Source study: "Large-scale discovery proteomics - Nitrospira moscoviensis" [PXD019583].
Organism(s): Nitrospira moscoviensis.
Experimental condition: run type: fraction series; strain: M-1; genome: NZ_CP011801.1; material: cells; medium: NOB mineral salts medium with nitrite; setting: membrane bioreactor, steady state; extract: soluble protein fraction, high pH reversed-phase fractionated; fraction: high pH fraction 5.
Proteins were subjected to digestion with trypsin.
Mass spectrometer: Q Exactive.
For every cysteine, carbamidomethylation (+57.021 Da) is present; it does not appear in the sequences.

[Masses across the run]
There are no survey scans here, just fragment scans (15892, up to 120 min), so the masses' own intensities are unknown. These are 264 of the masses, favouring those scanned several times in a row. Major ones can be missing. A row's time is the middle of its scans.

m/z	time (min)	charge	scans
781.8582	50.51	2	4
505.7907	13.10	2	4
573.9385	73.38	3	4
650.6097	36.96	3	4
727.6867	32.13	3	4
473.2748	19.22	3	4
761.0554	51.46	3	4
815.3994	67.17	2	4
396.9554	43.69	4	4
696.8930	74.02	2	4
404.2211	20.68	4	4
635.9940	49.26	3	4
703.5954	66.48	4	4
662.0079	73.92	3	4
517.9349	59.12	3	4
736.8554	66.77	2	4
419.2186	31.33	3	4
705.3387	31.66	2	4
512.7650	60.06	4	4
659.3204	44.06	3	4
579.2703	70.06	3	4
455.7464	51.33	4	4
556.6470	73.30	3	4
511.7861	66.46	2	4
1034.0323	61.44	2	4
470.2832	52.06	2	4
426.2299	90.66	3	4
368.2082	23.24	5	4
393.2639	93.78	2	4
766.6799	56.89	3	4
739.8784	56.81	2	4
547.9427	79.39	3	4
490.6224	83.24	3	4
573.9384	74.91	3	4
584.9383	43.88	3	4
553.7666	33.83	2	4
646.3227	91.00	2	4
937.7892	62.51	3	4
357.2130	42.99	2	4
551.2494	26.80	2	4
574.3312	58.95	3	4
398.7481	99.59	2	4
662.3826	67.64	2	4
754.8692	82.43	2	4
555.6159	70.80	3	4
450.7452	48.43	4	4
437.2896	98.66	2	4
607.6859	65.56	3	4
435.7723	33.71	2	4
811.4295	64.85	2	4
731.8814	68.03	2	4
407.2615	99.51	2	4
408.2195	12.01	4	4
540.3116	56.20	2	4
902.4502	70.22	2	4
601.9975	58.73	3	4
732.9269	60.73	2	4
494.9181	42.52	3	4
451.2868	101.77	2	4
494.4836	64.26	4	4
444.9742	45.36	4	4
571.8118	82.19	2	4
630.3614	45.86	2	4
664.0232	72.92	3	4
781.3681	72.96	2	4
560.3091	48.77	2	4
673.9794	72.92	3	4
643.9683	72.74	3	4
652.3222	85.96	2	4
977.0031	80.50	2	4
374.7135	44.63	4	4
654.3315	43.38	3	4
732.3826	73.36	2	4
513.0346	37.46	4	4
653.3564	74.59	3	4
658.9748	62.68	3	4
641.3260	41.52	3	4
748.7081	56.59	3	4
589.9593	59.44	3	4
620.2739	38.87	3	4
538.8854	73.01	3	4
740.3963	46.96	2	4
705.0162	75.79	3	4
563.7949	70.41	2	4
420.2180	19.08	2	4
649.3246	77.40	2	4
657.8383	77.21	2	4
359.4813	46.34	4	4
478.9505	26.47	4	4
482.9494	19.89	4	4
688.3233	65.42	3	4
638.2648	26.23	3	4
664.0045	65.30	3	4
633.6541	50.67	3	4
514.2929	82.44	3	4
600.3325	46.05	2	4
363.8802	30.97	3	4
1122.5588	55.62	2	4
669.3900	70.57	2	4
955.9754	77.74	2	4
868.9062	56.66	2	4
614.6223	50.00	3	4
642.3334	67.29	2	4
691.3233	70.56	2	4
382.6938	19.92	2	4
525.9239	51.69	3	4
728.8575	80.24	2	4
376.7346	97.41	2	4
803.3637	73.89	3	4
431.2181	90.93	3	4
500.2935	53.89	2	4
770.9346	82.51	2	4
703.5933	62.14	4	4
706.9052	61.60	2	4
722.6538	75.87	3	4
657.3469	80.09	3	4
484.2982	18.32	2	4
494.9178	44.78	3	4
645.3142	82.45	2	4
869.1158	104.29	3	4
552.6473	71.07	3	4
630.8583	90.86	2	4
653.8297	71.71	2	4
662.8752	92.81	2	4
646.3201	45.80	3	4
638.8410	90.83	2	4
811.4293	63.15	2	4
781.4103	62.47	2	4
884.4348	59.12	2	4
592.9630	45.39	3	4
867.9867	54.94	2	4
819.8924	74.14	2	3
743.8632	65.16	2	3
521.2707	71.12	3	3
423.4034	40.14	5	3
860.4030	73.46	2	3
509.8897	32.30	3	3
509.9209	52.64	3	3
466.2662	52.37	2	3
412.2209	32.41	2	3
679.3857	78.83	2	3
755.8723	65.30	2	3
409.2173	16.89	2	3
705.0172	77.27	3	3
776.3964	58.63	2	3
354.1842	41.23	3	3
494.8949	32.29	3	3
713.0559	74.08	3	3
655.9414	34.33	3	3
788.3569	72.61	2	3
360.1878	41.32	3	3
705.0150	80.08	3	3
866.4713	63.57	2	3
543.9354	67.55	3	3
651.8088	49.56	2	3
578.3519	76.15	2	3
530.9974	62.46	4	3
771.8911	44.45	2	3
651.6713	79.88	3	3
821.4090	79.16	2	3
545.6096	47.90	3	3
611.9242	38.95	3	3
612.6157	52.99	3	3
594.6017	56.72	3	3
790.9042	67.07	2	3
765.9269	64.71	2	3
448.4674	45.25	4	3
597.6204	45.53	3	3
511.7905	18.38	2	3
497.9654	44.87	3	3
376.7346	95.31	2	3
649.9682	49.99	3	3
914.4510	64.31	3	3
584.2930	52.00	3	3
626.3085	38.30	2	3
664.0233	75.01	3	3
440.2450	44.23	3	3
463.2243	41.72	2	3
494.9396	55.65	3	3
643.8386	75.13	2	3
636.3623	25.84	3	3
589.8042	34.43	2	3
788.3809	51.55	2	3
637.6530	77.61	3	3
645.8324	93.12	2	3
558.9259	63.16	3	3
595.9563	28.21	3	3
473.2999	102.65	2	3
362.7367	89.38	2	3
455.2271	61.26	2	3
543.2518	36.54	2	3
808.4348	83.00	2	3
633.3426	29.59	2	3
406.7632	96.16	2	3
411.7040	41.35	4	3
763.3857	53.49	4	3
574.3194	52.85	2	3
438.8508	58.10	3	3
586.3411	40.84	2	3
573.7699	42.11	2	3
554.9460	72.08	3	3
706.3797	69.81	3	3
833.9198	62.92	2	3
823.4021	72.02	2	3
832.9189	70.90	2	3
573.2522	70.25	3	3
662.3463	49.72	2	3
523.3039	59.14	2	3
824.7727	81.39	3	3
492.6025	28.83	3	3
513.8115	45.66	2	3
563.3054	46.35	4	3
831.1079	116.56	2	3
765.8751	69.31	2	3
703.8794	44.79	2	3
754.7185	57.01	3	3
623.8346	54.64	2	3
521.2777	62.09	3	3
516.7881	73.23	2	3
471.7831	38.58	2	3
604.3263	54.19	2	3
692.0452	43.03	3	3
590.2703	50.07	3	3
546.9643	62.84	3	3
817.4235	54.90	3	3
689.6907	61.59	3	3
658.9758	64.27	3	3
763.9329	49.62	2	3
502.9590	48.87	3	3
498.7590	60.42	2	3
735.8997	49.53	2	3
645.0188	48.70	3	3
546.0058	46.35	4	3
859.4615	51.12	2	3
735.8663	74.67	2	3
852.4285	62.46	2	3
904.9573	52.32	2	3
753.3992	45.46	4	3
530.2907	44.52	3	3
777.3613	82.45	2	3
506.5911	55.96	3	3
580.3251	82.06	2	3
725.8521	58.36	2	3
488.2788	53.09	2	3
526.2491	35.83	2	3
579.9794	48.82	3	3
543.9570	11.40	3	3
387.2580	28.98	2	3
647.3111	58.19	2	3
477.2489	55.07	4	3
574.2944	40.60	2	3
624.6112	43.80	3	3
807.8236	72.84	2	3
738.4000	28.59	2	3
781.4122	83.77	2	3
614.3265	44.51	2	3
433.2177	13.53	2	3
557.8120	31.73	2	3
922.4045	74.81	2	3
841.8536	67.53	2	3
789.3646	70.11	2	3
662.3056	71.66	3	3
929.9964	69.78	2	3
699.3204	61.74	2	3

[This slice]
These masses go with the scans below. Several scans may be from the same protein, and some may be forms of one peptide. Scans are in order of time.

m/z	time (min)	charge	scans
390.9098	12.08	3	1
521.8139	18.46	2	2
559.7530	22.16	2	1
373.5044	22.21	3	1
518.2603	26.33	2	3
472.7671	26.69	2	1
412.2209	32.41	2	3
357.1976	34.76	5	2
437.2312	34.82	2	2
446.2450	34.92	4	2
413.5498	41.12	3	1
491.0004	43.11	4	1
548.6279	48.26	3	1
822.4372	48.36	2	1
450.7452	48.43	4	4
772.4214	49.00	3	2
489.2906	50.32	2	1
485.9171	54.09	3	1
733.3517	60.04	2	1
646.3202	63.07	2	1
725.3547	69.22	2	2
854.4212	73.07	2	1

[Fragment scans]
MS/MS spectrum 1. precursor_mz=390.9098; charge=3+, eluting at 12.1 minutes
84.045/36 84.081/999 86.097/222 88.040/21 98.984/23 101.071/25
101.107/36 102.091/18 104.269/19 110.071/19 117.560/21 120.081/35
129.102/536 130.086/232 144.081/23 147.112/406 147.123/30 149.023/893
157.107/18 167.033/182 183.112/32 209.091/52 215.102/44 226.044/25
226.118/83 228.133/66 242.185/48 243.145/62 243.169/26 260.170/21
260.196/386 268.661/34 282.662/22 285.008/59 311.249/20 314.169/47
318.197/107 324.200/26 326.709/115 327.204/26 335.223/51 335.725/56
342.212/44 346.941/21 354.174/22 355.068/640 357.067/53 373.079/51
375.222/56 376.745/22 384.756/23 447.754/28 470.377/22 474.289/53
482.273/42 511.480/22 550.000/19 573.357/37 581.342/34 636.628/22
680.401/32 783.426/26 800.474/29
Rank 1: KNKVQVVDLK
Assignment confidence: confident
Fragment ions:
84.045/36[imm(Q-NH3)] 84.081/999[imm(K-NH3)] 86.097/222[imm(L/I)] 88.040/21[imm(D)] 98.984/23[unassigned] 101.071/25[imm(Q)]
101.107/36[a1] 102.091/18[unassigned] 104.269/19[unassigned] 110.071/19[unassigned] 117.560/21[unassigned] 120.081/35[unassigned]
129.102/536[y1-H2O] 130.086/232[y1-NH3] 144.081/23[unassigned] 147.112/406[y1] 147.123/30[unassigned] 149.023/893[unassigned]
157.107/18[unassigned] 167.033/182[unassigned] 183.112/32[unassigned] 209.091/52[unassigned] 215.102/44[unassigned] 226.044/25[unassigned]
226.118/83[b2-NH3] 228.133/66[unassigned] 242.185/48[y2-H2O] 243.145/62[b2] 243.169/26[y2-NH3] 260.170/21[unassigned]
260.196/386[y2] 268.661/34[unassigned] 282.662/22[unassigned] 285.008/59[unassigned] 311.249/20[unassigned] 314.169/47[int(VVD)]
318.197/107[unassigned] 324.200/26[unassigned] 326.709/115[unassigned] 327.204/26[unassigned] 335.223/51[unassigned] 335.725/56[unassigned]
342.212/44[int(NKV)] 346.941/21[unassigned] 354.174/22[unassigned] 355.068/640[unassigned] 357.067/53[unassigned] 373.079/51[unassigned]
375.222/56[y3] 376.745/22[unassigned] 384.756/23[unassigned] 447.754/28[b8-NH3++] 470.377/22[unassigned] 474.289/53[y4]
482.273/42[unassigned] 511.480/22[unassigned] 550.000/19[unassigned] 573.357/37[y5] 581.342/34[b5-NH3] 636.628/22[unassigned]
680.401/32[b6-NH3] 783.426/26[unassigned] 800.474/29[unassigned]

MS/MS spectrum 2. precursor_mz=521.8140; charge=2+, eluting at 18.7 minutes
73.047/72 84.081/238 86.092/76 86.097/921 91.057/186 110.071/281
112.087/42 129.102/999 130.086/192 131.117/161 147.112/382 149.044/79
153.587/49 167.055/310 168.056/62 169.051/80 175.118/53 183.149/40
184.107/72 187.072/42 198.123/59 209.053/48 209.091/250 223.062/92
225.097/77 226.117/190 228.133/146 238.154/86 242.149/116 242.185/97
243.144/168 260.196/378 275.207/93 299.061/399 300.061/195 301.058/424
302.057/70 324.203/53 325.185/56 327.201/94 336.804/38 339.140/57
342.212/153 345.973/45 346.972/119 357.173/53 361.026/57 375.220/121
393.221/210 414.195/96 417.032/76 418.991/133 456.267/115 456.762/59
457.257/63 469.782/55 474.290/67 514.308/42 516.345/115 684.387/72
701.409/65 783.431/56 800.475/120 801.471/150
Relative to scan 1, this peptide measures about 128.09 Da lighter. Shared peaks include that scan's y1, y2, y3 and y4.
Rank 1: NKVQVVDLK
Assignment confidence: confident
Fragment ions:
73.047/72[unassigned] 84.081/238[imm(K-NH3)] 86.092/76[unassigned] 86.097/921[imm(L/I)] 91.057/186[unassigned] 110.071/281[unassigned]
112.087/42[unassigned] 129.102/999[y1-H2O] 130.086/192[y1-NH3] 131.117/161[unassigned] 147.112/382[y1] 149.044/79[unassigned]
153.587/49[unassigned] 167.055/310[unassigned] 168.056/62[unassigned] 169.051/80[unassigned] 175.118/53[unassigned] 183.149/40[unassigned]
184.107/72[unassigned] 187.072/42[unassigned] 198.123/59[unassigned] 209.053/48[unassigned] 209.091/250[unassigned] 223.062/92[unassigned]
225.097/77[unassigned] 226.117/190[b2-NH3] 228.133/146[unassigned] 238.154/86[unassigned] 242.149/116[unassigned] 242.185/97[y2-H2O]
243.144/168[b2] 260.196/378[y2] 275.207/93[unassigned] 299.061/399[unassigned] 300.061/195[unassigned] 301.058/424[unassigned]
302.057/70[unassigned] 324.203/53[b3-H2O] 325.185/56[b3-NH3] 327.201/94[int(VQV)] 336.804/38[unassigned] 339.140/57[unassigned]
342.212/153[b3] 345.973/45[unassigned] 346.972/119[unassigned] 357.173/53[unassigned] 361.026/57[unassigned] 375.220/121[y3]
393.221/210[unassigned] 414.195/96[unassigned] 417.032/76[unassigned] 418.991/133[unassigned] 456.267/115[unassigned] 456.762/59[unassigned]
457.257/63[unassigned] 469.782/55[unassigned] 474.290/67[y4] 514.308/42[unassigned] 516.345/115[unassigned] 684.387/72[y6-NH3]
701.409/65[y6] 783.431/56[b7] 800.475/120[unassigned] 801.471/150[unassigned]

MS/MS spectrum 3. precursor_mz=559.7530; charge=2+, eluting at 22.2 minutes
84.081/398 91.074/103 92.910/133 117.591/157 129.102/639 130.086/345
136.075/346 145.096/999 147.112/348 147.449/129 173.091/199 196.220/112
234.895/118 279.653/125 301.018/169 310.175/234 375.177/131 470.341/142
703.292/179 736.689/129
Rank 1: TADKMMMYK
Assignment confidence: confident
Fragment ions:
84.081/398[imm(K-NH3)] 91.074/103[unassigned] 92.910/133[unassigned] 117.591/157[unassigned] 129.102/639[y1-H2O] 130.086/345[y1-NH3]
136.075/346[imm(Y)] 145.096/999[a2] 147.112/348[y1] 147.449/129[unassigned] 173.091/199[b2] 196.220/112[unassigned]
234.895/118[unassigned] 279.653/125[unassigned] 301.018/169[unassigned] 310.175/234[y2] 375.177/131[unassigned] 470.341/142[unassigned]
703.292/179[y5] 736.689/129[unassigned]

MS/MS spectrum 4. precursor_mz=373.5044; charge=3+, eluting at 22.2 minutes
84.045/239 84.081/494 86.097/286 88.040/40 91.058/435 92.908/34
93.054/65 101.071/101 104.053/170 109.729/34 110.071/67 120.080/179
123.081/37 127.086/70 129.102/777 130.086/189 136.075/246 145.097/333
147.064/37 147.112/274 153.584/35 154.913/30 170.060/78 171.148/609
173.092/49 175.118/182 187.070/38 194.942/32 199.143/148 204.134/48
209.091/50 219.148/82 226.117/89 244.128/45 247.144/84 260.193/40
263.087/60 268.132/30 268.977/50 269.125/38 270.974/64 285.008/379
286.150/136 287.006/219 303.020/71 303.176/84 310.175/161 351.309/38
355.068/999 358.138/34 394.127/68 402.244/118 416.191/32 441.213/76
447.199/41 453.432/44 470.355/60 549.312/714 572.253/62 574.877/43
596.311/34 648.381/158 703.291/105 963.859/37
Same neutral mass as scan 3, in a different charge state and at about the same time. Recurring here: that scan's b2, y1, y2 and y5.
Rank 1: TADKMMMYK
Assignment confidence: confident
Fragment ions:
84.045/239[unassigned] 84.081/494[imm(K-NH3)] 86.097/286[unassigned] 88.040/40[imm(D)] 91.058/435[unassigned] 92.908/34[unassigned]
93.054/65[unassigned] 101.071/101[unassigned] 104.053/170[imm(M)] 109.729/34[unassigned] 110.071/67[unassigned] 120.080/179[unassigned]
123.081/37[unassigned] 127.086/70[unassigned] 129.102/777[y1-H2O] 130.086/189[y1-NH3] 136.075/246[imm(Y)] 145.097/333[a2]
147.064/37[unassigned] 147.112/274[y1] 153.584/35[unassigned] 154.913/30[unassigned] 170.060/78[unassigned] 171.148/609[unassigned]
173.092/49[b2] 175.118/182[unassigned] 187.070/38[unassigned] 194.942/32[unassigned] 199.143/148[unassigned] 204.134/48[unassigned]
209.091/50[unassigned] 219.148/82[unassigned] 226.117/89[unassigned] 244.128/45[unassigned] 247.144/84[unassigned] 260.193/40[unassigned]
263.087/60[unassigned] 268.132/30[unassigned] 268.977/50[unassigned] 269.125/38[unassigned] 270.974/64[unassigned] 285.008/379[unassigned]
286.150/136[unassigned] 287.006/219[unassigned] 303.020/71[unassigned] 303.176/84[unassigned] 310.175/161[y2] 351.309/38[unassigned]
355.068/999[unassigned] 358.138/34[unassigned] 394.127/68[unassigned] 402.244/118[unassigned] 416.191/32[y6++] 441.213/76[y3]
447.199/41[unassigned] 453.432/44[unassigned] 470.355/60[unassigned] 549.312/714[unassigned] 572.253/62[y4] 574.877/43[unassigned]
596.311/34[unassigned] 648.381/158[unassigned] 703.291/105[y5] 963.859/37[unassigned]

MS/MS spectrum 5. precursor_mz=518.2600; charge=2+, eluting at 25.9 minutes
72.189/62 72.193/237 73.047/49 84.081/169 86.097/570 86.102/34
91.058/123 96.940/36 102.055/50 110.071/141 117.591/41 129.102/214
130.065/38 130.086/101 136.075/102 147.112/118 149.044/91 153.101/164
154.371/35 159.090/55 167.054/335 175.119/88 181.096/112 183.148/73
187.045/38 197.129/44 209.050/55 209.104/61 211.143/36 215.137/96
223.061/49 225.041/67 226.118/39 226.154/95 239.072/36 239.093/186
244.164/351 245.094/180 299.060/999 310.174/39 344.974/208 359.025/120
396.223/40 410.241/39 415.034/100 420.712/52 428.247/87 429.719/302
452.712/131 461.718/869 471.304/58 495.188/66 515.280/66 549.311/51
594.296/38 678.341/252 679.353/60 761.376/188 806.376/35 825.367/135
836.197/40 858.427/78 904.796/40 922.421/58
Rank 1: IPM[+15.9949]YSPSPK
Assignment confidence: confident
Fragment ions:
72.189/62[unassigned] 72.193/237[unassigned] 73.047/49[unassigned] 84.081/169[imm(K-NH3)] 86.097/570[imm(L/I)] 86.102/34[unassigned]
91.058/123[unassigned] 96.940/36[unassigned] 102.055/50[unassigned] 110.071/141[unassigned] 117.591/41[unassigned] 129.102/214[y1-H2O]
130.065/38[unassigned] 130.086/101[y1-NH3] 136.075/102[imm(Y)] 147.112/118[y1] 149.044/91[unassigned] 153.101/164[unassigned]
154.371/35[unassigned] 159.090/55[unassigned] 167.054/335[unassigned] 175.119/88[unassigned] 181.096/112[unassigned] 183.148/73[a2]
187.045/38[unassigned] 197.129/44[unassigned] 209.050/55[unassigned] 209.104/61[unassigned] 211.143/36[b2] 215.137/96[unassigned]
223.061/49[unassigned] 225.041/67[unassigned] 226.118/39[unassigned] 226.154/95[y2-H2O] 239.072/36[unassigned] 239.093/186[unassigned]
244.164/351[y2] 245.094/180[unassigned] 299.060/999[unassigned] 310.174/39[unassigned] 344.974/208[unassigned] 359.025/120[unassigned]
396.223/40[unassigned] 410.241/39[y4-H2O] 415.034/100[unassigned] 420.712/52[unassigned] 428.247/87[y4] 429.719/302[y8-CH4SO++]
452.712/131[y8-H2O++] 461.718/869[y8++] 471.304/58[unassigned] 495.188/66[int(PM[+15.9949]YS)] 515.280/66[y5] 549.311/51[unassigned]
594.296/38[unassigned] 678.341/252[y6] 679.353/60[unassigned] 761.376/188[y7-CH4SO] 806.376/35[unassigned] 825.367/135[y7]
836.197/40[unassigned] 858.427/78[y8-CH4SO] 904.796/40[unassigned] 922.421/58[y8]

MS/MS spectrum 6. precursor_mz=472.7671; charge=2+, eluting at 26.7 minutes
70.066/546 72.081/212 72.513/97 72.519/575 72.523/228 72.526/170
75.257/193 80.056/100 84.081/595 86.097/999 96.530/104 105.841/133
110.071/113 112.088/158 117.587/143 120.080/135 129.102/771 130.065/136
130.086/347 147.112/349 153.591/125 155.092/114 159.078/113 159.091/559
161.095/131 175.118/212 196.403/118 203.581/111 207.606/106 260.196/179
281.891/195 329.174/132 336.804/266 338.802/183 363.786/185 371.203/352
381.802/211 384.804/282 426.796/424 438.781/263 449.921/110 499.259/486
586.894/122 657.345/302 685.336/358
Rank 1: RVDQWLK
Assignment confidence: fairly confident
Fragment ions:
70.066/546[unassigned] 72.081/212[imm(V)] 72.513/97[unassigned] 72.519/575[unassigned] 72.523/228[unassigned] 72.526/170[unassigned]
75.257/193[unassigned] 80.056/100[unassigned] 84.081/595[imm(K-NH3)] 86.097/999[imm(L/I)] 96.530/104[unassigned] 105.841/133[unassigned]
110.071/113[unassigned] 112.088/158[imm(R-NH3)] 117.587/143[unassigned] 120.080/135[unassigned] 129.102/771[y1-H2O] 130.065/136[unassigned]
130.086/347[y1-NH3] 147.112/349[y1] 153.591/125[unassigned] 155.092/114[unassigned] 159.078/113[unassigned] 159.091/559[imm(W)]
161.095/131[unassigned] 175.118/212[unassigned] 196.403/118[unassigned] 203.581/111[unassigned] 207.606/106[unassigned] 260.196/179[y2]
281.891/195[unassigned] 329.174/132[unassigned] 336.804/266[unassigned] 338.802/183[unassigned] 363.786/185[unassigned] 371.203/352[b3]
381.802/211[unassigned] 384.804/282[unassigned] 426.796/424[unassigned] 438.781/263[unassigned] 449.921/110[unassigned] 499.259/486[b4]
586.894/122[unassigned] 657.345/302[a5] 685.336/358[b5]

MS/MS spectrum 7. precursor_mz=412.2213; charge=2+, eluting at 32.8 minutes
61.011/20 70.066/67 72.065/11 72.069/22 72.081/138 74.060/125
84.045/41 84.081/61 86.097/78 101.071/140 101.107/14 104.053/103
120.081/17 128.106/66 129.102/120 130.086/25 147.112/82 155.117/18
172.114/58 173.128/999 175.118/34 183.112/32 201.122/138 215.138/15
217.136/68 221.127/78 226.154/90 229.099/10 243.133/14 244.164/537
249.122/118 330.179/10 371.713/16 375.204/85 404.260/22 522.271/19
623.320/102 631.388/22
Rank 1: TVTFMPK
Assignment confidence: confident
Fragment ions:
61.011/20[unassigned] 70.066/67[imm(P)] 72.065/11[unassigned] 72.069/22[unassigned] 72.081/138[imm(V)] 74.060/125[a1]
84.045/41[unassigned] 84.081/61[imm(K-NH3)] 86.097/78[unassigned] 101.071/140[unassigned] 101.107/14[imm(K)] 104.053/103[imm(M)]
120.081/17[imm(F)] 128.106/66[unassigned] 129.102/120[y1-H2O] 130.086/25[y1-NH3] 147.112/82[y1] 155.117/18[unassigned]
172.114/58[unassigned] 173.128/999[a2] 175.118/34[unassigned] 183.112/32[b2-H2O] 201.122/138[b2] 215.138/15[unassigned]
217.136/68[unassigned] 221.127/78[int(TF-CO)] 226.154/90[y2-H2O] 229.099/10[int(MP)] 243.133/14[unassigned] 244.164/537[y2]
249.122/118[int(TF)] 330.179/10[unassigned] 371.713/16[unassigned] 375.204/85[y3] 404.260/22[unassigned] 522.271/19[y4]
623.320/102[y5] 631.388/22[unassigned]

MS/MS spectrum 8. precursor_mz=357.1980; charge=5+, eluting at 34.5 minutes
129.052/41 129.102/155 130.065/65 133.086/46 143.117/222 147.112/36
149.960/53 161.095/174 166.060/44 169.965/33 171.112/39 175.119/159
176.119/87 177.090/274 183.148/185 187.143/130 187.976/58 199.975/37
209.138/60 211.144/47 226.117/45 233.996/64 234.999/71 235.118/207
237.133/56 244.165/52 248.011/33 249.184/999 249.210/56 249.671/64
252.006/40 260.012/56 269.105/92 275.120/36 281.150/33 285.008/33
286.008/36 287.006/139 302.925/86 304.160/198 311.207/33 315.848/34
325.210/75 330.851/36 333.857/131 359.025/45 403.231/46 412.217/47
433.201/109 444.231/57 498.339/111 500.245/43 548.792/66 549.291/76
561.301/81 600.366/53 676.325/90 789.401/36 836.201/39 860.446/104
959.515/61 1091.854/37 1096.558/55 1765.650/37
Rank 1: AGIPLPHHVALDKEER
Assignment confidence: confident
Fragment ions:
129.052/41[unassigned] 129.102/155[unassigned] 130.065/65[unassigned] 133.086/46[unassigned] 143.117/222[unassigned] 147.112/36[unassigned]
149.960/53[unassigned] 161.095/174[unassigned] 166.060/44[unassigned] 169.965/33[unassigned] 171.112/39[unassigned] 175.119/159[y1]
176.119/87[unassigned] 177.090/274[unassigned] 183.148/185[unassigned] 187.143/130[unassigned] 187.976/58[unassigned] 199.975/37[unassigned]
209.138/60[unassigned] 211.144/47[unassigned] 226.117/45[y5+++] 233.996/64[unassigned] 234.999/71[unassigned] 235.118/207[unassigned]
237.133/56[unassigned] 244.165/52[unassigned] 248.011/33[unassigned] 249.184/999[unassigned] 249.210/56[unassigned] 249.671/64[unassigned]
252.006/40[unassigned] 260.012/56[unassigned] 269.105/92[unassigned] 275.120/36[unassigned] 281.150/33[y4++] 285.008/33[unassigned]
286.008/36[unassigned] 287.006/139[unassigned] 302.925/86[unassigned] 304.160/198[y2] 311.207/33[unassigned] 315.848/34[unassigned]
325.210/75[unassigned] 330.851/36[unassigned] 333.857/131[unassigned] 359.025/45[unassigned] 403.231/46[b8-H2O++] 412.217/47[unassigned]
433.201/109[y3] 444.231/57[y11+++] 498.339/111[unassigned] 500.245/43[unassigned] 548.792/66[y9++] 549.291/76[y9++ isotope]
561.301/81[y4] 600.366/53[unassigned] 676.325/90[y5] 789.401/36[y6] 836.201/39[unassigned] 860.446/104[y7]
959.515/61[y8] 1091.854/37[unassigned] 1096.558/55[y9] 1765.650/37[unassigned]

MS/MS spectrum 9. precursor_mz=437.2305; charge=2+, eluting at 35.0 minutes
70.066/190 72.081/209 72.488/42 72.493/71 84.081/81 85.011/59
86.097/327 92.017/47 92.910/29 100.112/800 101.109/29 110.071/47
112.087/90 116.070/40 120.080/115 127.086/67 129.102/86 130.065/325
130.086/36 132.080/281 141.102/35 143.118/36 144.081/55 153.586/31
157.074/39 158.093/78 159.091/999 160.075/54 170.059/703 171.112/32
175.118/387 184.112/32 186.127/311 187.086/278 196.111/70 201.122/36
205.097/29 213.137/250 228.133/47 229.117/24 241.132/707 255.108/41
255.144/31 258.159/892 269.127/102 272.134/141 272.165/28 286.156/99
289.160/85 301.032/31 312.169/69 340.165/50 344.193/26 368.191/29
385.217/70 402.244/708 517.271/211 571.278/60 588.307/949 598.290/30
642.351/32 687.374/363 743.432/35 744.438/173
Rank 1: WVADLNR
Assignment confidence: confident
Fragment ions:
70.066/190[unassigned] 72.081/209[imm(V)] 72.488/42[unassigned] 72.493/71[unassigned] 84.081/81[unassigned] 85.011/59[unassigned]
86.097/327[imm(L/I)] 92.017/47[unassigned] 92.910/29[unassigned] 100.112/800[unassigned] 101.109/29[unassigned] 110.071/47[unassigned]
112.087/90[imm(R-NH3)] 116.070/40[unassigned] 120.080/115[unassigned] 127.086/67[unassigned] 129.102/86[unassigned] 130.065/325[unassigned]
130.086/36[unassigned] 132.080/281[unassigned] 141.102/35[unassigned] 143.118/36[int(VA-CO)] 144.081/55[unassigned] 153.586/31[unassigned]
157.074/39[unassigned] 158.093/78[y1-NH3] 159.091/999[imm(W)] 160.075/54[unassigned] 170.059/703[unassigned] 171.112/32[int(VA)]
175.118/387[y1] 184.112/32[unassigned] 186.127/311[unassigned] 187.086/278[unassigned] 196.111/70[unassigned] 201.122/36[int(DL-CO)]
205.097/29[unassigned] 213.137/250[unassigned] 228.133/47[int(LN)] 229.117/24[int(DL)] 241.132/707[unassigned] 255.108/41[unassigned]
255.144/31[unassigned] 258.159/892[a2] 269.127/102[unassigned] 272.134/141[y2-NH3] 272.165/28[unassigned] 286.156/99[b2]
289.160/85[y2] 301.032/31[unassigned] 312.169/69[unassigned] 340.165/50[unassigned] 344.193/26[y6++] 368.191/29[unassigned]
385.217/70[y3-NH3] 402.244/708[y3] 517.271/211[y4] 571.278/60[y5-NH3] 588.307/949[y5] 598.290/30[unassigned]
642.351/32[unassigned] 687.374/363[y6] 743.432/35[unassigned] 744.438/173[unassigned]

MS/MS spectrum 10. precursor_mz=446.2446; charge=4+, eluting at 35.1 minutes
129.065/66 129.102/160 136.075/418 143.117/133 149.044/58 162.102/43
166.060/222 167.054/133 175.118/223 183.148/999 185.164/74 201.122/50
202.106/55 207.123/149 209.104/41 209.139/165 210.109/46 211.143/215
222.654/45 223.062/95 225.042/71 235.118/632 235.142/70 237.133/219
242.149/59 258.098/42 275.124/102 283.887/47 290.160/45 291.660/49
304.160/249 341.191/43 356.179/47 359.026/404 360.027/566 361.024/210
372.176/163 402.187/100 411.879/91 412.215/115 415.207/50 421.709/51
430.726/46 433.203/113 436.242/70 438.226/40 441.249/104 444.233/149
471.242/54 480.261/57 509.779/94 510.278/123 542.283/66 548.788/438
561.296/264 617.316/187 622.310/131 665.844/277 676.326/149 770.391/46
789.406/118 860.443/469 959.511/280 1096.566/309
The same neutral mass as scan 8, at another charge. The peaks in common include that scan's y4, y5, y6, y7, y8, y9, y9++ and y11+++.
Rank 1: AGIPLPHHVALDKEER
Assignment confidence: confident
Fragment ions:
129.065/66[b2] 129.102/160[unassigned] 136.075/418[unassigned] 143.117/133[unassigned] 149.044/58[unassigned] 162.102/43[unassigned]
166.060/222[unassigned] 167.054/133[unassigned] 175.118/223[y1] 183.148/999[unassigned] 185.164/74[unassigned] 201.122/50[unassigned]
202.106/55[unassigned] 207.123/149[unassigned] 209.104/41[unassigned] 209.139/165[unassigned] 210.109/46[unassigned] 211.143/215[unassigned]
222.654/45[unassigned] 223.062/95[unassigned] 225.042/71[unassigned] 235.118/632[unassigned] 235.142/70[unassigned] 237.133/219[unassigned]
242.149/59[b3] 258.098/42[unassigned] 275.124/102[unassigned] 283.887/47[unassigned] 290.160/45[unassigned] 291.660/49[unassigned]
304.160/249[y2] 341.191/43[unassigned] 356.179/47[unassigned] 359.026/404[unassigned] 360.027/566[unassigned] 361.024/210[unassigned]
372.176/163[int(PHH)] 402.187/100[unassigned] 411.879/91[y10+++] 412.215/115[y10+++ isotope] 415.207/50[unassigned] 421.709/51[unassigned]
430.726/46[y7++] 433.203/113[y3] 436.242/70[unassigned] 438.226/40[unassigned] 441.249/104[unassigned] 444.233/149[y11+++]
471.242/54[int(PHHV)] 480.261/57[y8++] 509.779/94[unassigned] 510.278/123[unassigned] 542.283/66[int(PHHVA)] 548.788/438[y9++]
561.296/264[y4] 617.316/187[y10++] 622.310/131[unassigned] 665.844/277[y11++] 676.326/149[y5] 770.391/46[unassigned]
789.406/118[y6] 860.443/469[y7] 959.511/280[y8] 1096.566/309[y9]

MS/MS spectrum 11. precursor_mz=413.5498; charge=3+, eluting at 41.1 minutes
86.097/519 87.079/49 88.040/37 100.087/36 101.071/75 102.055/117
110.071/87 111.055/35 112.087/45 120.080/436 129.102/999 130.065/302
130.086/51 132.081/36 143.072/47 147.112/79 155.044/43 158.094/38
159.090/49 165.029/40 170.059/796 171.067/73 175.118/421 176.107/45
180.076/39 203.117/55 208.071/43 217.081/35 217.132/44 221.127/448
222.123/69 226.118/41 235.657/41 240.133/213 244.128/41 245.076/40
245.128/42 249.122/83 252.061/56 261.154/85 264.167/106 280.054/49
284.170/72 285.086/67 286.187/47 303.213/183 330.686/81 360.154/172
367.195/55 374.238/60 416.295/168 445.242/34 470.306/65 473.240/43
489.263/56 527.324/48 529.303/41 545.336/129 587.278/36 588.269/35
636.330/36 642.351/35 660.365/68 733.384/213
Rank 1: TFEKPFDLNK
Assignment confidence: confident
Fragment ions:
86.097/519[imm(L/I)] 87.079/49[unassigned] 88.040/37[imm(D)] 100.087/36[unassigned] 101.071/75[unassigned] 102.055/117[imm(E)]
110.071/87[unassigned] 111.055/35[unassigned] 112.087/45[unassigned] 120.080/436[imm(F)] 129.102/999[y1-H2O] 130.065/302[unassigned]
130.086/51[y1-NH3] 132.081/36[unassigned] 143.072/47[unassigned] 147.112/79[y1] 155.044/43[unassigned] 158.094/38[unassigned]
159.090/49[unassigned] 165.029/40[unassigned] 170.059/796[unassigned] 171.067/73[unassigned] 175.118/421[unassigned] 176.107/45[unassigned]
180.076/39[unassigned] 203.117/55[unassigned] 208.071/43[unassigned] 217.081/35[unassigned] 217.132/44[unassigned] 221.127/448[a2]
222.123/69[unassigned] 226.118/41[unassigned] 235.657/41[unassigned] 240.133/213[unassigned] 244.128/41[y2-NH3] 245.076/40[unassigned]
245.128/42[unassigned] 249.122/83[b2] 252.061/56[unassigned] 261.154/85[y2] 264.167/106[unassigned] 280.054/49[unassigned]
284.170/72[unassigned] 285.086/67[unassigned] 286.187/47[unassigned] 303.213/183[unassigned] 330.686/81[unassigned] 360.154/172[b3-H2O]
367.195/55[y6++] 374.238/60[y3] 416.295/168[unassigned] 445.242/34[unassigned] 470.306/65[unassigned] 473.240/43[int(PFDL)]
489.263/56[y4] 527.324/48[unassigned] 529.303/41[unassigned] 545.336/129[unassigned] 587.278/36[int(PFDLN)] 588.269/35[unassigned]
636.330/36[y5] 642.351/35[unassigned] 660.365/68[unassigned] 733.384/213[y6]

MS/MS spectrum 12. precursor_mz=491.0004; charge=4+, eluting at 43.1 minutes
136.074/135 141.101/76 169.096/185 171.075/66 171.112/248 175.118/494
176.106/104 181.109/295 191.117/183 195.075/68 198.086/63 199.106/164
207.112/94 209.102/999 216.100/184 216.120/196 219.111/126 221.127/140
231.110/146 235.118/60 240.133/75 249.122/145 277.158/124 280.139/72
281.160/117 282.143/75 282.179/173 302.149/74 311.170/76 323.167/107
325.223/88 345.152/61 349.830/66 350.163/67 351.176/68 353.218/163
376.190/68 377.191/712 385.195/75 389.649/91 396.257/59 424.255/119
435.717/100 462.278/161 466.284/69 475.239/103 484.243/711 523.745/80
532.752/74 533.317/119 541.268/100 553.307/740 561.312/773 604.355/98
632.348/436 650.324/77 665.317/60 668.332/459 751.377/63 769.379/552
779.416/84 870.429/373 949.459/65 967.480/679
Rank 1: HAPALAAFTNPTTN[+0.9840]SYKR
Assignment confidence: confident
Fragment ions:
136.074/135[imm(Y)] 141.101/76[int(AP-CO)] 169.096/185[int(AP)] 171.075/66[unassigned] 171.112/248[int(PT-CO)] 175.118/494[y1]
176.106/104[unassigned] 181.109/295[a2] 191.117/183[int(AF-CO)] 195.075/68[unassigned] 198.086/63[unassigned] 199.106/164[int(PT)]
207.112/94[unassigned] 209.102/999[b2] 216.100/184[unassigned] 216.120/196[unassigned] 219.111/126[int(AF)] 221.127/140[int(FT-CO)]
231.110/146[int(FT-H2O)] 235.118/60[unassigned] 240.133/75[int(APA)] 249.122/145[int(FT)] 277.158/124[y4++] 280.139/72[unassigned]
281.160/117[b6++] 282.143/75[unassigned] 282.179/173[int(PAL)] 302.149/74[unassigned] 311.170/76[unassigned] 323.167/107[y8+++]
325.223/88[unassigned] 345.152/61[unassigned] 349.830/66[unassigned] 350.163/67[unassigned] 351.176/68[unassigned] 353.218/163[int(APAL)]
376.190/68[y6-H2O++] 377.191/712[b4] 385.195/75[y6++] 389.649/91[unassigned] 396.257/59[unassigned] 424.255/119[int(PALAA)]
435.717/100[y7++] 462.278/161[unassigned] 466.284/69[unassigned] 475.239/103[y8-H2O++] 484.243/711[y8++] 523.745/80[unassigned]
532.752/74[y9-NH3++] 533.317/119[a6] 541.268/100[y9++] 553.307/740[y4] 561.312/773[b6] 604.355/98[a7]
632.348/436[b7] 650.324/77[y5-H2O] 665.317/60[y11++] 668.332/459[y5] 751.377/63[y6-H2O] 769.379/552[y6]
779.416/84[b8] 870.429/373[y7] 949.459/65[unassigned] 967.480/679[y8]

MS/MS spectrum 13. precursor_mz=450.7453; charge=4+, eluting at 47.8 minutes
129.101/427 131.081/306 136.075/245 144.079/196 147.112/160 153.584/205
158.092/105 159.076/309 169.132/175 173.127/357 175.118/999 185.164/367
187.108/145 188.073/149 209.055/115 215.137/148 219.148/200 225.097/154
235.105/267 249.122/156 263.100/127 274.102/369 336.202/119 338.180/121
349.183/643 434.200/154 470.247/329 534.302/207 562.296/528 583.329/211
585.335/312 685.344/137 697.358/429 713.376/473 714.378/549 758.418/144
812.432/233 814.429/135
Rank 1: unassigned

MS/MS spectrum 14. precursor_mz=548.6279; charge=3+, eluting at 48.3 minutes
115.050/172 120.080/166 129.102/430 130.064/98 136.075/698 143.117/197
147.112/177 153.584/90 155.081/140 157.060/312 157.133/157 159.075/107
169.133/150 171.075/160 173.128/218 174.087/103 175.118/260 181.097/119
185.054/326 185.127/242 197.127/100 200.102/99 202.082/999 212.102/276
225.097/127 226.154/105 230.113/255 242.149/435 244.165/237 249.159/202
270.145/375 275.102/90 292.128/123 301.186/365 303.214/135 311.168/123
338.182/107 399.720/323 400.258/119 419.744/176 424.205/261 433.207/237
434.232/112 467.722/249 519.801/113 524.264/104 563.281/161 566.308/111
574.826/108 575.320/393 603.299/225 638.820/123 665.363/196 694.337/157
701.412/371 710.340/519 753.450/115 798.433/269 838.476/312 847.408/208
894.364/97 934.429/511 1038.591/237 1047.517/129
Rank 1: SNLYQSLHTTVVGPK
Assignment confidence: confident
Fragment ions:
115.050/172[unassigned] 120.080/166[unassigned] 129.102/430[y1-H2O] 130.064/98[unassigned] 136.075/698[imm(Y)] 143.117/197[unassigned]
147.112/177[y1] 153.584/90[unassigned] 155.081/140[unassigned] 157.060/312[unassigned] 157.133/157[unassigned] 159.075/107[unassigned]
169.133/150[unassigned] 171.075/160[unassigned] 173.128/218[unassigned] 174.087/103[a2] 175.118/260[unassigned] 181.097/119[unassigned]
185.054/326[b2-NH3] 185.127/242[unassigned] 197.127/100[unassigned] 200.102/99[unassigned] 202.082/999[b2] 212.102/276[unassigned]
225.097/127[unassigned] 226.154/105[y2-H2O] 230.113/255[unassigned] 242.149/435[unassigned] 244.165/237[y2] 249.159/202[unassigned]
270.145/375[unassigned] 275.102/90[unassigned] 292.128/123[unassigned] 301.186/365[y3] 303.214/135[unassigned] 311.168/123[unassigned]
338.182/107[int(SLH)] 399.720/323[unassigned] 400.258/119[y4] 419.744/176[y8++] 424.205/261[unassigned] 433.207/237[unassigned]
434.232/112[unassigned] 467.722/249[unassigned] 519.801/113[y10++] 524.264/104[unassigned] 563.281/161[unassigned] 566.308/111[unassigned]
574.826/108[y11-H2O++] 575.320/393[y11-NH3++] 603.299/225[unassigned] 638.820/123[unassigned] 665.363/196[y12++] 694.337/157[unassigned]
701.412/371[y7] 710.340/519[unassigned] 753.450/115[unassigned] 798.433/269[unassigned] 838.476/312[y8] 847.408/208[unassigned]
894.364/97[unassigned] 934.429/511[unassigned] 1038.591/237[y10] 1047.517/129[unassigned]
Probable second peptide in the scan: AGLQASAISHFETGTR, charge 3, m/z 549.28; its peaks: 175.118 [y1]; 242.149 [b3]; 434.232 [y4]; 563.281 [y5]; 710.340 [y6]; 847.408 [y7]; 934.429 [y8]; 1047.517 [y9]

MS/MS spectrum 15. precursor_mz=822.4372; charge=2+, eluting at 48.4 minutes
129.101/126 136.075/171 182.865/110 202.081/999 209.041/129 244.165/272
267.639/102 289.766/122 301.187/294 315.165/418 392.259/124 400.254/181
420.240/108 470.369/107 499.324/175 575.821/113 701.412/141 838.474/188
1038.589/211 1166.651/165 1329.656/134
The same neutral mass as scan 14, in a different charge state and at about the same time. The peaks in common include scan 14's b2, y2, y3, y4, y7, y8 and y10.
Rank 1: SNLYQSLHTTVVGPK
Assignment confidence: confident
Fragment ions:
129.101/126[y1-H2O] 136.075/171[imm(Y)] 182.865/110[unassigned] 202.081/999[b2] 209.041/129[unassigned] 244.165/272[y2]
267.639/102[unassigned] 289.766/122[unassigned] 301.187/294[y3] 315.165/418[b3] 392.259/124[unassigned] 400.254/181[y4]
420.240/108[unassigned] 470.369/107[unassigned] 499.324/175[y5] 575.821/113[unassigned] 701.412/141[y7] 838.474/188[y8]
1038.589/211[y10] 1166.651/165[y11] 1329.656/134[unassigned]

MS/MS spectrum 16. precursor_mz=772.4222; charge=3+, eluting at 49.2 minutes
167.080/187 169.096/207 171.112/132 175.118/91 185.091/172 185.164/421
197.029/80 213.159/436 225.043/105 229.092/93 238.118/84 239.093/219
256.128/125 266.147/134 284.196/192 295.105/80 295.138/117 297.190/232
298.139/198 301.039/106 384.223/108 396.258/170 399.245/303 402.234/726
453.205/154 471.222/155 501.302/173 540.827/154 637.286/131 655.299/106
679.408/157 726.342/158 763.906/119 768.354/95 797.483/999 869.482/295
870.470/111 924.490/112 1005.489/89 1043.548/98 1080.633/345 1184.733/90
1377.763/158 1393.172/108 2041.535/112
Rank 1: LVAPSPGGTSAPAEPSVPAKVPSAK
Assignment confidence: fairly confident
Fragment ions:
167.080/187[int(PS-H2O)] 169.096/207[int(AP)] 171.112/132[int(VA)] 175.118/91[unassigned] 185.091/172[int(PS)] 185.164/421[a2]
197.029/80[unassigned] 213.159/436[b2] 225.043/105[unassigned] 229.092/93[unassigned] 238.118/84[int(APS-H2O)] 239.093/219[unassigned]
256.128/125[int(APS)] 266.147/134[unassigned] 284.196/192[b3] 295.105/80[unassigned] 295.138/117[unassigned] 297.190/232[int(PAK)]
298.139/198[int(PAE)] 301.039/106[unassigned] 384.223/108[y4-H2O] 396.258/170[int(VPAK)] 399.245/303[y8++] 402.234/726[y4]
453.205/154[unassigned] 471.222/155[unassigned] 501.302/173[y5] 540.827/154[y11++] 637.286/131[unassigned] 655.299/106[unassigned]
679.408/157[unassigned] 726.342/158[unassigned] 763.906/119[unassigned] 768.354/95[unassigned] 797.483/999[y8] 869.482/295[unassigned]
870.470/111[unassigned] 924.490/112[y20++] 1005.489/89[unassigned] 1043.548/98[y23-NH3++] 1080.633/345[y11] 1184.733/90[unassigned]
1377.763/158[y14] 1393.172/108[unassigned] 2041.535/112[unassigned]

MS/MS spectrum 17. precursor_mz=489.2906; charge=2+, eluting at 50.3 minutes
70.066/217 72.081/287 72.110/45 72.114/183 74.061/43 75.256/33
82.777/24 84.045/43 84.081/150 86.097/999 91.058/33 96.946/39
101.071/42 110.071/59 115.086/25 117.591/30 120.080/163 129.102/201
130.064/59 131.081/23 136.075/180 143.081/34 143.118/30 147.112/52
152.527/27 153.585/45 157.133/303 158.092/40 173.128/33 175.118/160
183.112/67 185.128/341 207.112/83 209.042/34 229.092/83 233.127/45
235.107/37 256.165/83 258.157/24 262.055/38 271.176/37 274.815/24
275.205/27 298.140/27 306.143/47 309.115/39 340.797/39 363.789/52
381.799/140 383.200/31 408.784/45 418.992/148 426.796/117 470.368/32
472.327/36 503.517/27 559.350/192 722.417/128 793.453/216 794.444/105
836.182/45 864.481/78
Rank 1: LAAYASLIR
Assignment confidence: confident
Fragment ions:
70.066/217[unassigned] 72.081/287[unassigned] 72.110/45[unassigned] 72.114/183[unassigned] 74.061/43[unassigned] 75.256/33[unassigned]
82.777/24[unassigned] 84.045/43[unassigned] 84.081/150[unassigned] 86.097/999[imm(L/I)] 91.058/33[unassigned] 96.946/39[unassigned]
101.071/42[unassigned] 110.071/59[unassigned] 115.086/25[int(AA-CO)] 117.591/30[unassigned] 120.080/163[unassigned] 129.102/201[unassigned]
130.064/59[unassigned] 131.081/23[unassigned] 136.075/180[imm(Y)] 143.081/34[int(AA)] 143.118/30[unassigned] 147.112/52[unassigned]
152.527/27[unassigned] 153.585/45[unassigned] 157.133/303[a2] 158.092/40[y1-NH3] 173.128/33[unassigned] 175.118/160[y1]
183.112/67[unassigned] 185.128/341[b2] 207.112/83[int(AY-CO)] 209.042/34[unassigned] 229.092/83[unassigned] 233.127/45[unassigned]
235.107/37[int(AY)] 256.165/83[b3] 258.157/24[unassigned] 262.055/38[unassigned] 271.176/37[y2-NH3] 274.815/24[unassigned]
275.205/27[unassigned] 298.140/27[unassigned] 306.143/47[int(AAY)] 309.115/39[unassigned] 340.797/39[unassigned] 363.789/52[unassigned]
381.799/140[unassigned] 383.200/31[unassigned] 408.784/45[unassigned] 418.992/148[unassigned] 426.796/117[unassigned] 470.368/32[unassigned]
472.327/36[unassigned] 503.517/27[unassigned] 559.350/192[y5] 722.417/128[y6] 793.453/216[y7] 794.444/105[unassigned]
836.182/45[unassigned] 864.481/78[unassigned]

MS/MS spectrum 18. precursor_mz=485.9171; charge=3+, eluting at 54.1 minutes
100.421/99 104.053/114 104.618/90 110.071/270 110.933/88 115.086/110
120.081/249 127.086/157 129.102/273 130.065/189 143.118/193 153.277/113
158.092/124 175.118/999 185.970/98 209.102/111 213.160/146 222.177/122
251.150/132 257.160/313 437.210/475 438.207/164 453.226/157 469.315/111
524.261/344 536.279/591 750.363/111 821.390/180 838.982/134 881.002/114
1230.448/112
Rank 1: AMLHAPEAVVFDR
Assignment confidence: confident
Fragment ions:
100.421/99[unassigned] 104.053/114[imm(M)] 104.618/90[unassigned] 110.071/270[imm(H)] 110.933/88[unassigned] 115.086/110[unassigned]
120.081/249[imm(F)] 127.086/157[unassigned] 129.102/273[unassigned] 130.065/189[unassigned] 143.118/193[unassigned] 153.277/113[unassigned]
158.092/124[y1-NH3] 175.118/999[y1] 185.970/98[unassigned] 209.102/111[int(HA)] 213.160/146[unassigned] 222.177/122[unassigned]
251.150/132[int(LH)] 257.160/313[unassigned] 437.210/475[y3] 438.207/164[unassigned] 453.226/157[b4] 469.315/111[unassigned]
524.261/344[b5] 536.279/591[y4] 750.363/111[b7] 821.390/180[b8] 838.982/134[unassigned] 881.002/114[unassigned]
1230.448/112[unassigned]

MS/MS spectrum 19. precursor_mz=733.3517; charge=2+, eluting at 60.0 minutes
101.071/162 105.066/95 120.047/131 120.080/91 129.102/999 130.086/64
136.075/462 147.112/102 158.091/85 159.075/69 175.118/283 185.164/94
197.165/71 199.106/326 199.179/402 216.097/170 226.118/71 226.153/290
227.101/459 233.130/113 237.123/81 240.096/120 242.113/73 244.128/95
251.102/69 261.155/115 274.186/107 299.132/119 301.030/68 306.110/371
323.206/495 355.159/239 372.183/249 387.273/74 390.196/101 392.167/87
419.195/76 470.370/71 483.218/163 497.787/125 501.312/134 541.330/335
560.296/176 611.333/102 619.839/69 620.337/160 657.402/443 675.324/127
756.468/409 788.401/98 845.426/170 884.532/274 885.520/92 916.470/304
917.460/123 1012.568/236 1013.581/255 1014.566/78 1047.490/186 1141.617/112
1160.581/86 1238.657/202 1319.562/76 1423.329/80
Rank 1: SAM[+15.9949]LMAGLDGIENK
Assignment confidence: confident
Fragment ions:
101.071/162[unassigned] 105.066/95[unassigned] 120.047/131[unassigned] 120.080/91[unassigned] 129.102/999[y1-H2O] 130.086/64[y1-NH3]
136.075/462[unassigned] 147.112/102[y1] 158.091/85[unassigned] 159.075/69[b2] 175.118/283[unassigned] 185.164/94[unassigned]
197.165/71[unassigned] 199.106/326[unassigned] 199.179/402[unassigned] 216.097/170[unassigned] 226.118/71[unassigned] 226.153/290[unassigned]
227.101/459[unassigned] 233.130/113[unassigned] 237.123/81[unassigned] 240.096/120[unassigned] 242.113/73[b3-CH4SO] 244.128/95[y2-NH3]
251.102/69[unassigned] 261.155/115[y2] 274.186/107[unassigned] 299.132/119[unassigned] 301.030/68[unassigned] 306.110/371[b3]
323.206/495[unassigned] 355.159/239[unassigned] 372.183/249[y3-H2O] 387.273/74[unassigned] 390.196/101[y3] 392.167/87[unassigned]
419.195/76[b4] 470.370/71[unassigned] 483.218/163[unassigned] 497.787/125[unassigned] 501.312/134[unassigned] 541.330/335[unassigned]
560.296/176[y5] 611.333/102[unassigned] 619.839/69[unassigned] 620.337/160[unassigned] 657.402/443[unassigned] 675.324/127[y6]
756.468/409[unassigned] 788.401/98[y7] 845.426/170[y8] 884.532/274[unassigned] 885.520/92[unassigned] 916.470/304[y9]
917.460/123[unassigned] 1012.568/236[unassigned] 1013.581/255[unassigned] 1014.566/78[unassigned] 1047.490/186[y10] 1141.617/112[unassigned]
1160.581/86[y11] 1238.657/202[unassigned] 1319.562/76[b13] 1423.329/80[unassigned]

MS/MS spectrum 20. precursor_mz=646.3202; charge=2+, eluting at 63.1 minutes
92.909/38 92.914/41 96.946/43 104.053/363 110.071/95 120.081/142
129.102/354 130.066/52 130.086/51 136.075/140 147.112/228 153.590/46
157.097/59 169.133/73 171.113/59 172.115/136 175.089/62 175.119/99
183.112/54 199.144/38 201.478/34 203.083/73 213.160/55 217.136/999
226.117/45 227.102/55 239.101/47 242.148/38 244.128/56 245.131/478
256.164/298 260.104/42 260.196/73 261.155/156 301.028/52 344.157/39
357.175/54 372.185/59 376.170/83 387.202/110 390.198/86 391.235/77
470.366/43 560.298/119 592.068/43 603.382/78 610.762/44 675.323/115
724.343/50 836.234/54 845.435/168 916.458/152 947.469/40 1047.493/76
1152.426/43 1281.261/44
Against scan 19, the neutral mass is about 174.06 Da lighter. Shared peaks include that scan's y1, y2, y3, y5, y6, y8, y9 and y10. Moved by the same mass: that scan's b4 to 245.131 (b2 here).
Rank 1: MLMAGLDGIENK
Assignment confidence: confident
Fragment ions:
92.909/38[unassigned] 92.914/41[unassigned] 96.946/43[unassigned] 104.053/363[imm(M)] 110.071/95[unassigned] 120.081/142[unassigned]
129.102/354[y1-H2O] 130.066/52[unassigned] 130.086/51[y1-NH3] 136.075/140[unassigned] 147.112/228[y1] 153.590/46[unassigned]
157.097/59[unassigned] 169.133/73[unassigned] 171.113/59[int(GL)] 172.115/136[unassigned] 175.089/62[int(MA-CO)] 175.119/99[unassigned]
183.112/54[unassigned] 199.144/38[unassigned] 201.478/34[unassigned] 203.083/73[int(MA)] 213.160/55[unassigned] 217.136/999[a2]
226.117/45[unassigned] 227.102/55[unassigned] 239.101/47[unassigned] 242.148/38[int(AGL)] 244.128/56[y2-NH3] 245.131/478[b2]
256.164/298[unassigned] 260.104/42[int(MAG)] 260.196/73[unassigned] 261.155/156[y2] 301.028/52[unassigned] 344.157/39[unassigned]
357.175/54[int(IEN)] 372.185/59[y3-H2O] 376.170/83[b3] 387.202/110[unassigned] 390.198/86[y3] 391.235/77[unassigned]
470.366/43[unassigned] 560.298/119[y5] 592.068/43[unassigned] 603.382/78[unassigned] 610.762/44[unassigned] 675.323/115[y6]
724.343/50[unassigned] 836.234/54[unassigned] 845.435/168[y8] 916.458/152[y9] 947.469/40[unassigned] 1047.493/76[y10]
1152.426/43[unassigned] 1281.261/44[unassigned]

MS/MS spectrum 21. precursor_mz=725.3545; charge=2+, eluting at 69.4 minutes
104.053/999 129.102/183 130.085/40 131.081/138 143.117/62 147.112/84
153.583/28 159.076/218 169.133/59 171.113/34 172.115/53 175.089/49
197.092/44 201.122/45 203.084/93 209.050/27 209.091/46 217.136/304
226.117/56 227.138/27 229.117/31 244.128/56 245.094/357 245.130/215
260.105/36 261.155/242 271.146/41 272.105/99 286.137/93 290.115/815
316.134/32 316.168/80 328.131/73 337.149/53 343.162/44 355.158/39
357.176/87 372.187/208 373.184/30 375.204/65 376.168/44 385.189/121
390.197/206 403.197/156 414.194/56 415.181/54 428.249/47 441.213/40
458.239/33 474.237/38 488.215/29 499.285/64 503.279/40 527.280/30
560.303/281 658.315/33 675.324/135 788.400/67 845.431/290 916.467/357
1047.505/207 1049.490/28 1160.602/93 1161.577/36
Against scan 19, the neutral mass is about 15.99 Da lighter. Recurring here: scan 19's y3, y5, y6, y7, y8, y9, y10 and y11. Moved by the same mass: scan 19's b3 to 290.115, b4 to 403.197.
Rank 1: SAMLMAGLDGIENK
Assignment confidence: confident
Fragment ions:
104.053/999[imm(M)] 129.102/183[y1-H2O] 130.085/40[y1-NH3] 131.081/138[a2] 143.117/62[int(GL-CO)] 147.112/84[y1]
153.583/28[unassigned] 159.076/218[b2] 169.133/59[unassigned] 171.113/34[int(GL)] 172.115/53[unassigned] 175.089/49[int(AM-CO)]
197.092/44[unassigned] 201.122/45[int(LD-CO)] 203.084/93[int(AM)] 209.050/27[unassigned] 209.091/46[unassigned] 217.136/304[int(ML-CO)]
226.117/56[unassigned] 227.138/27[unassigned] 229.117/31[int(LD)] 244.128/56[y2-NH3] 245.094/357[unassigned] 245.130/215[int(ML)]
260.105/36[int(MAG)] 261.155/242[y2] 271.146/41[unassigned] 272.105/99[b3-H2O] 286.137/93[int(GLD)] 290.115/815[b3]
316.134/32[unassigned] 316.168/80[int(AML)] 328.131/73[unassigned] 337.149/53[unassigned] 343.162/44[int(GLDG)] 355.158/39[unassigned]
357.176/87[int(IEN)] 372.187/208[y3-H2O] 373.184/30[unassigned] 375.204/65[a4] 376.168/44[int(MLM)] 385.189/121[b4-H2O]
390.197/206[y3] 403.197/156[b4] 414.194/56[int(GIEN)] 415.181/54[int(DGIE)] 428.249/47[unassigned] 441.213/40[unassigned]
458.239/33[unassigned] 474.237/38[unassigned] 488.215/29[unassigned] 499.285/64[unassigned] 503.279/40[y4] 527.280/30[unassigned]
560.303/281[y5] 658.315/33[unassigned] 675.324/135[y6] 788.400/67[y7] 845.431/290[y8] 916.467/357[y9]
1047.505/207[y10] 1049.490/28[unassigned] 1160.602/93[y11] 1161.577/36[unassigned]

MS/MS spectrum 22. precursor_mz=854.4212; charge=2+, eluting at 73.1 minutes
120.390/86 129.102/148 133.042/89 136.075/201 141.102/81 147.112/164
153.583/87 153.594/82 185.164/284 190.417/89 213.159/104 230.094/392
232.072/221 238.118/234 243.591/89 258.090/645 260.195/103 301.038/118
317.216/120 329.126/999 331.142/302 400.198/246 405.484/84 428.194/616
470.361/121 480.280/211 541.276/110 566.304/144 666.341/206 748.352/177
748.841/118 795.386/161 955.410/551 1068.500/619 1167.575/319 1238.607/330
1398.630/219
Rank 1: VLPCAVLCEGEYGLK
Assignment confidence: confident
Fragment ions:
120.390/86[unassigned] 129.102/148[y1-H2O] 133.042/89[imm(C(cam))] 136.075/201[imm(Y)] 141.102/81[unassigned] 147.112/164[y1]
153.583/87[unassigned] 153.594/82[unassigned] 185.164/284[a2] 190.417/89[unassigned] 213.159/104[b2] 230.094/392[int(PC-CO)]
232.072/221[int(CA)] 238.118/234[unassigned] 243.591/89[unassigned] 258.090/645[int(PC)] 260.195/103[y2] 301.038/118[unassigned]
317.216/120[y3] 329.126/999[int(PCA)] 331.142/302[int(CAV)] 400.198/246[unassigned] 405.484/84[unassigned] 428.194/616[int(PCAV)]
470.361/121[unassigned] 480.280/211[y4] 541.276/110[b5] 566.304/144[unassigned] 666.341/206[y6] 748.352/177[y13++]
748.841/118[unassigned] 795.386/161[y7] 955.410/551[y8] 1068.500/619[y9] 1167.575/319[y10] 1238.607/330[y11]
1398.630/219[y12]

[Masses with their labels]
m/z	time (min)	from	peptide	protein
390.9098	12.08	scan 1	KNKVQVVDLK	glnA
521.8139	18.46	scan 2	NKVQVVDLK	glnA
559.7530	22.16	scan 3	TADKMMMYK	glnA
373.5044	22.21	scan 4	TADKMMMYK	glnA
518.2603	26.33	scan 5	IPM[+15.9949]YSPSPK	glnA
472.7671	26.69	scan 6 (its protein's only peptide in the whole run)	RVDQWLK	Uncharacterized protein (A0A0K2GA38) (rests on one peptide)
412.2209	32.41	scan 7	TVTFMPK	glnA
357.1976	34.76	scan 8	AGIPLPHHVALDKEER	Teneurin NHL domain-containing protein (A0A0K2GGC8)
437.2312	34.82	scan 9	WVADLNR	glgB
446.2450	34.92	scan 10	AGIPLPHHVALDKEER	Teneurin NHL domain-containing protein (A0A0K2GGC8)
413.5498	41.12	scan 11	TFEKPFDLNK	Response regulator, CheY like (A0A0K2GDA1)
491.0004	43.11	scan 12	HAPALAAFTNPTTN[+0.9840]SYKR	glnA
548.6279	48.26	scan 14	SNLYQSLHTTVVGPK	relA
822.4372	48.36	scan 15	SNLYQSLHTTVVGPK	relA
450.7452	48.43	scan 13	no label	-
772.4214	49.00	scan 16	LVAPSPGGTSAPAEPSVPAKVPSAK	relA
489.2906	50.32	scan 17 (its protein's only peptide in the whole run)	LAAYASLIR	HEAT repeat domain-containing protein (A0A0K2GGG0) (rests on one peptide)
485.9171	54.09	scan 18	AMLHAPEAVVFDR	Teneurin NHL domain-containing protein (A0A0K2GGC8)
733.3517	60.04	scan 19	SAM[+15.9949]LMAGLDGIENK	glnA
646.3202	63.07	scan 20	MLMAGLDGIENK	glnA
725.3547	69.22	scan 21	SAMLMAGLDGIENK	glnA
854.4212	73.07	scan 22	VLPCAVLCEGEYGLK	mdh

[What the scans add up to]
- Scans 1, 2, 3, 4, 5, 7, 12, 19, 20 and 21: 8 peptides of Glutamine synthetase (glnA, A0A0K2G9R8). These scans cover residues 12-21, 230-238, 251-257, 303-320, 344-352 and 372-385 of its 469 residues.
- Scans 8, 10 and 18: 2 peptides of Teneurin NHL domain-containing protein (NITMOv2_3618, A0A0K2GGC8). These scans cover residues 33-48 and 305-317 of its 417 residues.
- Scans 14, 15 and 16: 2 peptides of GTP pyrophosphokinase (relA, A0A0K2GGB9). These scans cover residues 305-319 and 547-571 of its 726 residues.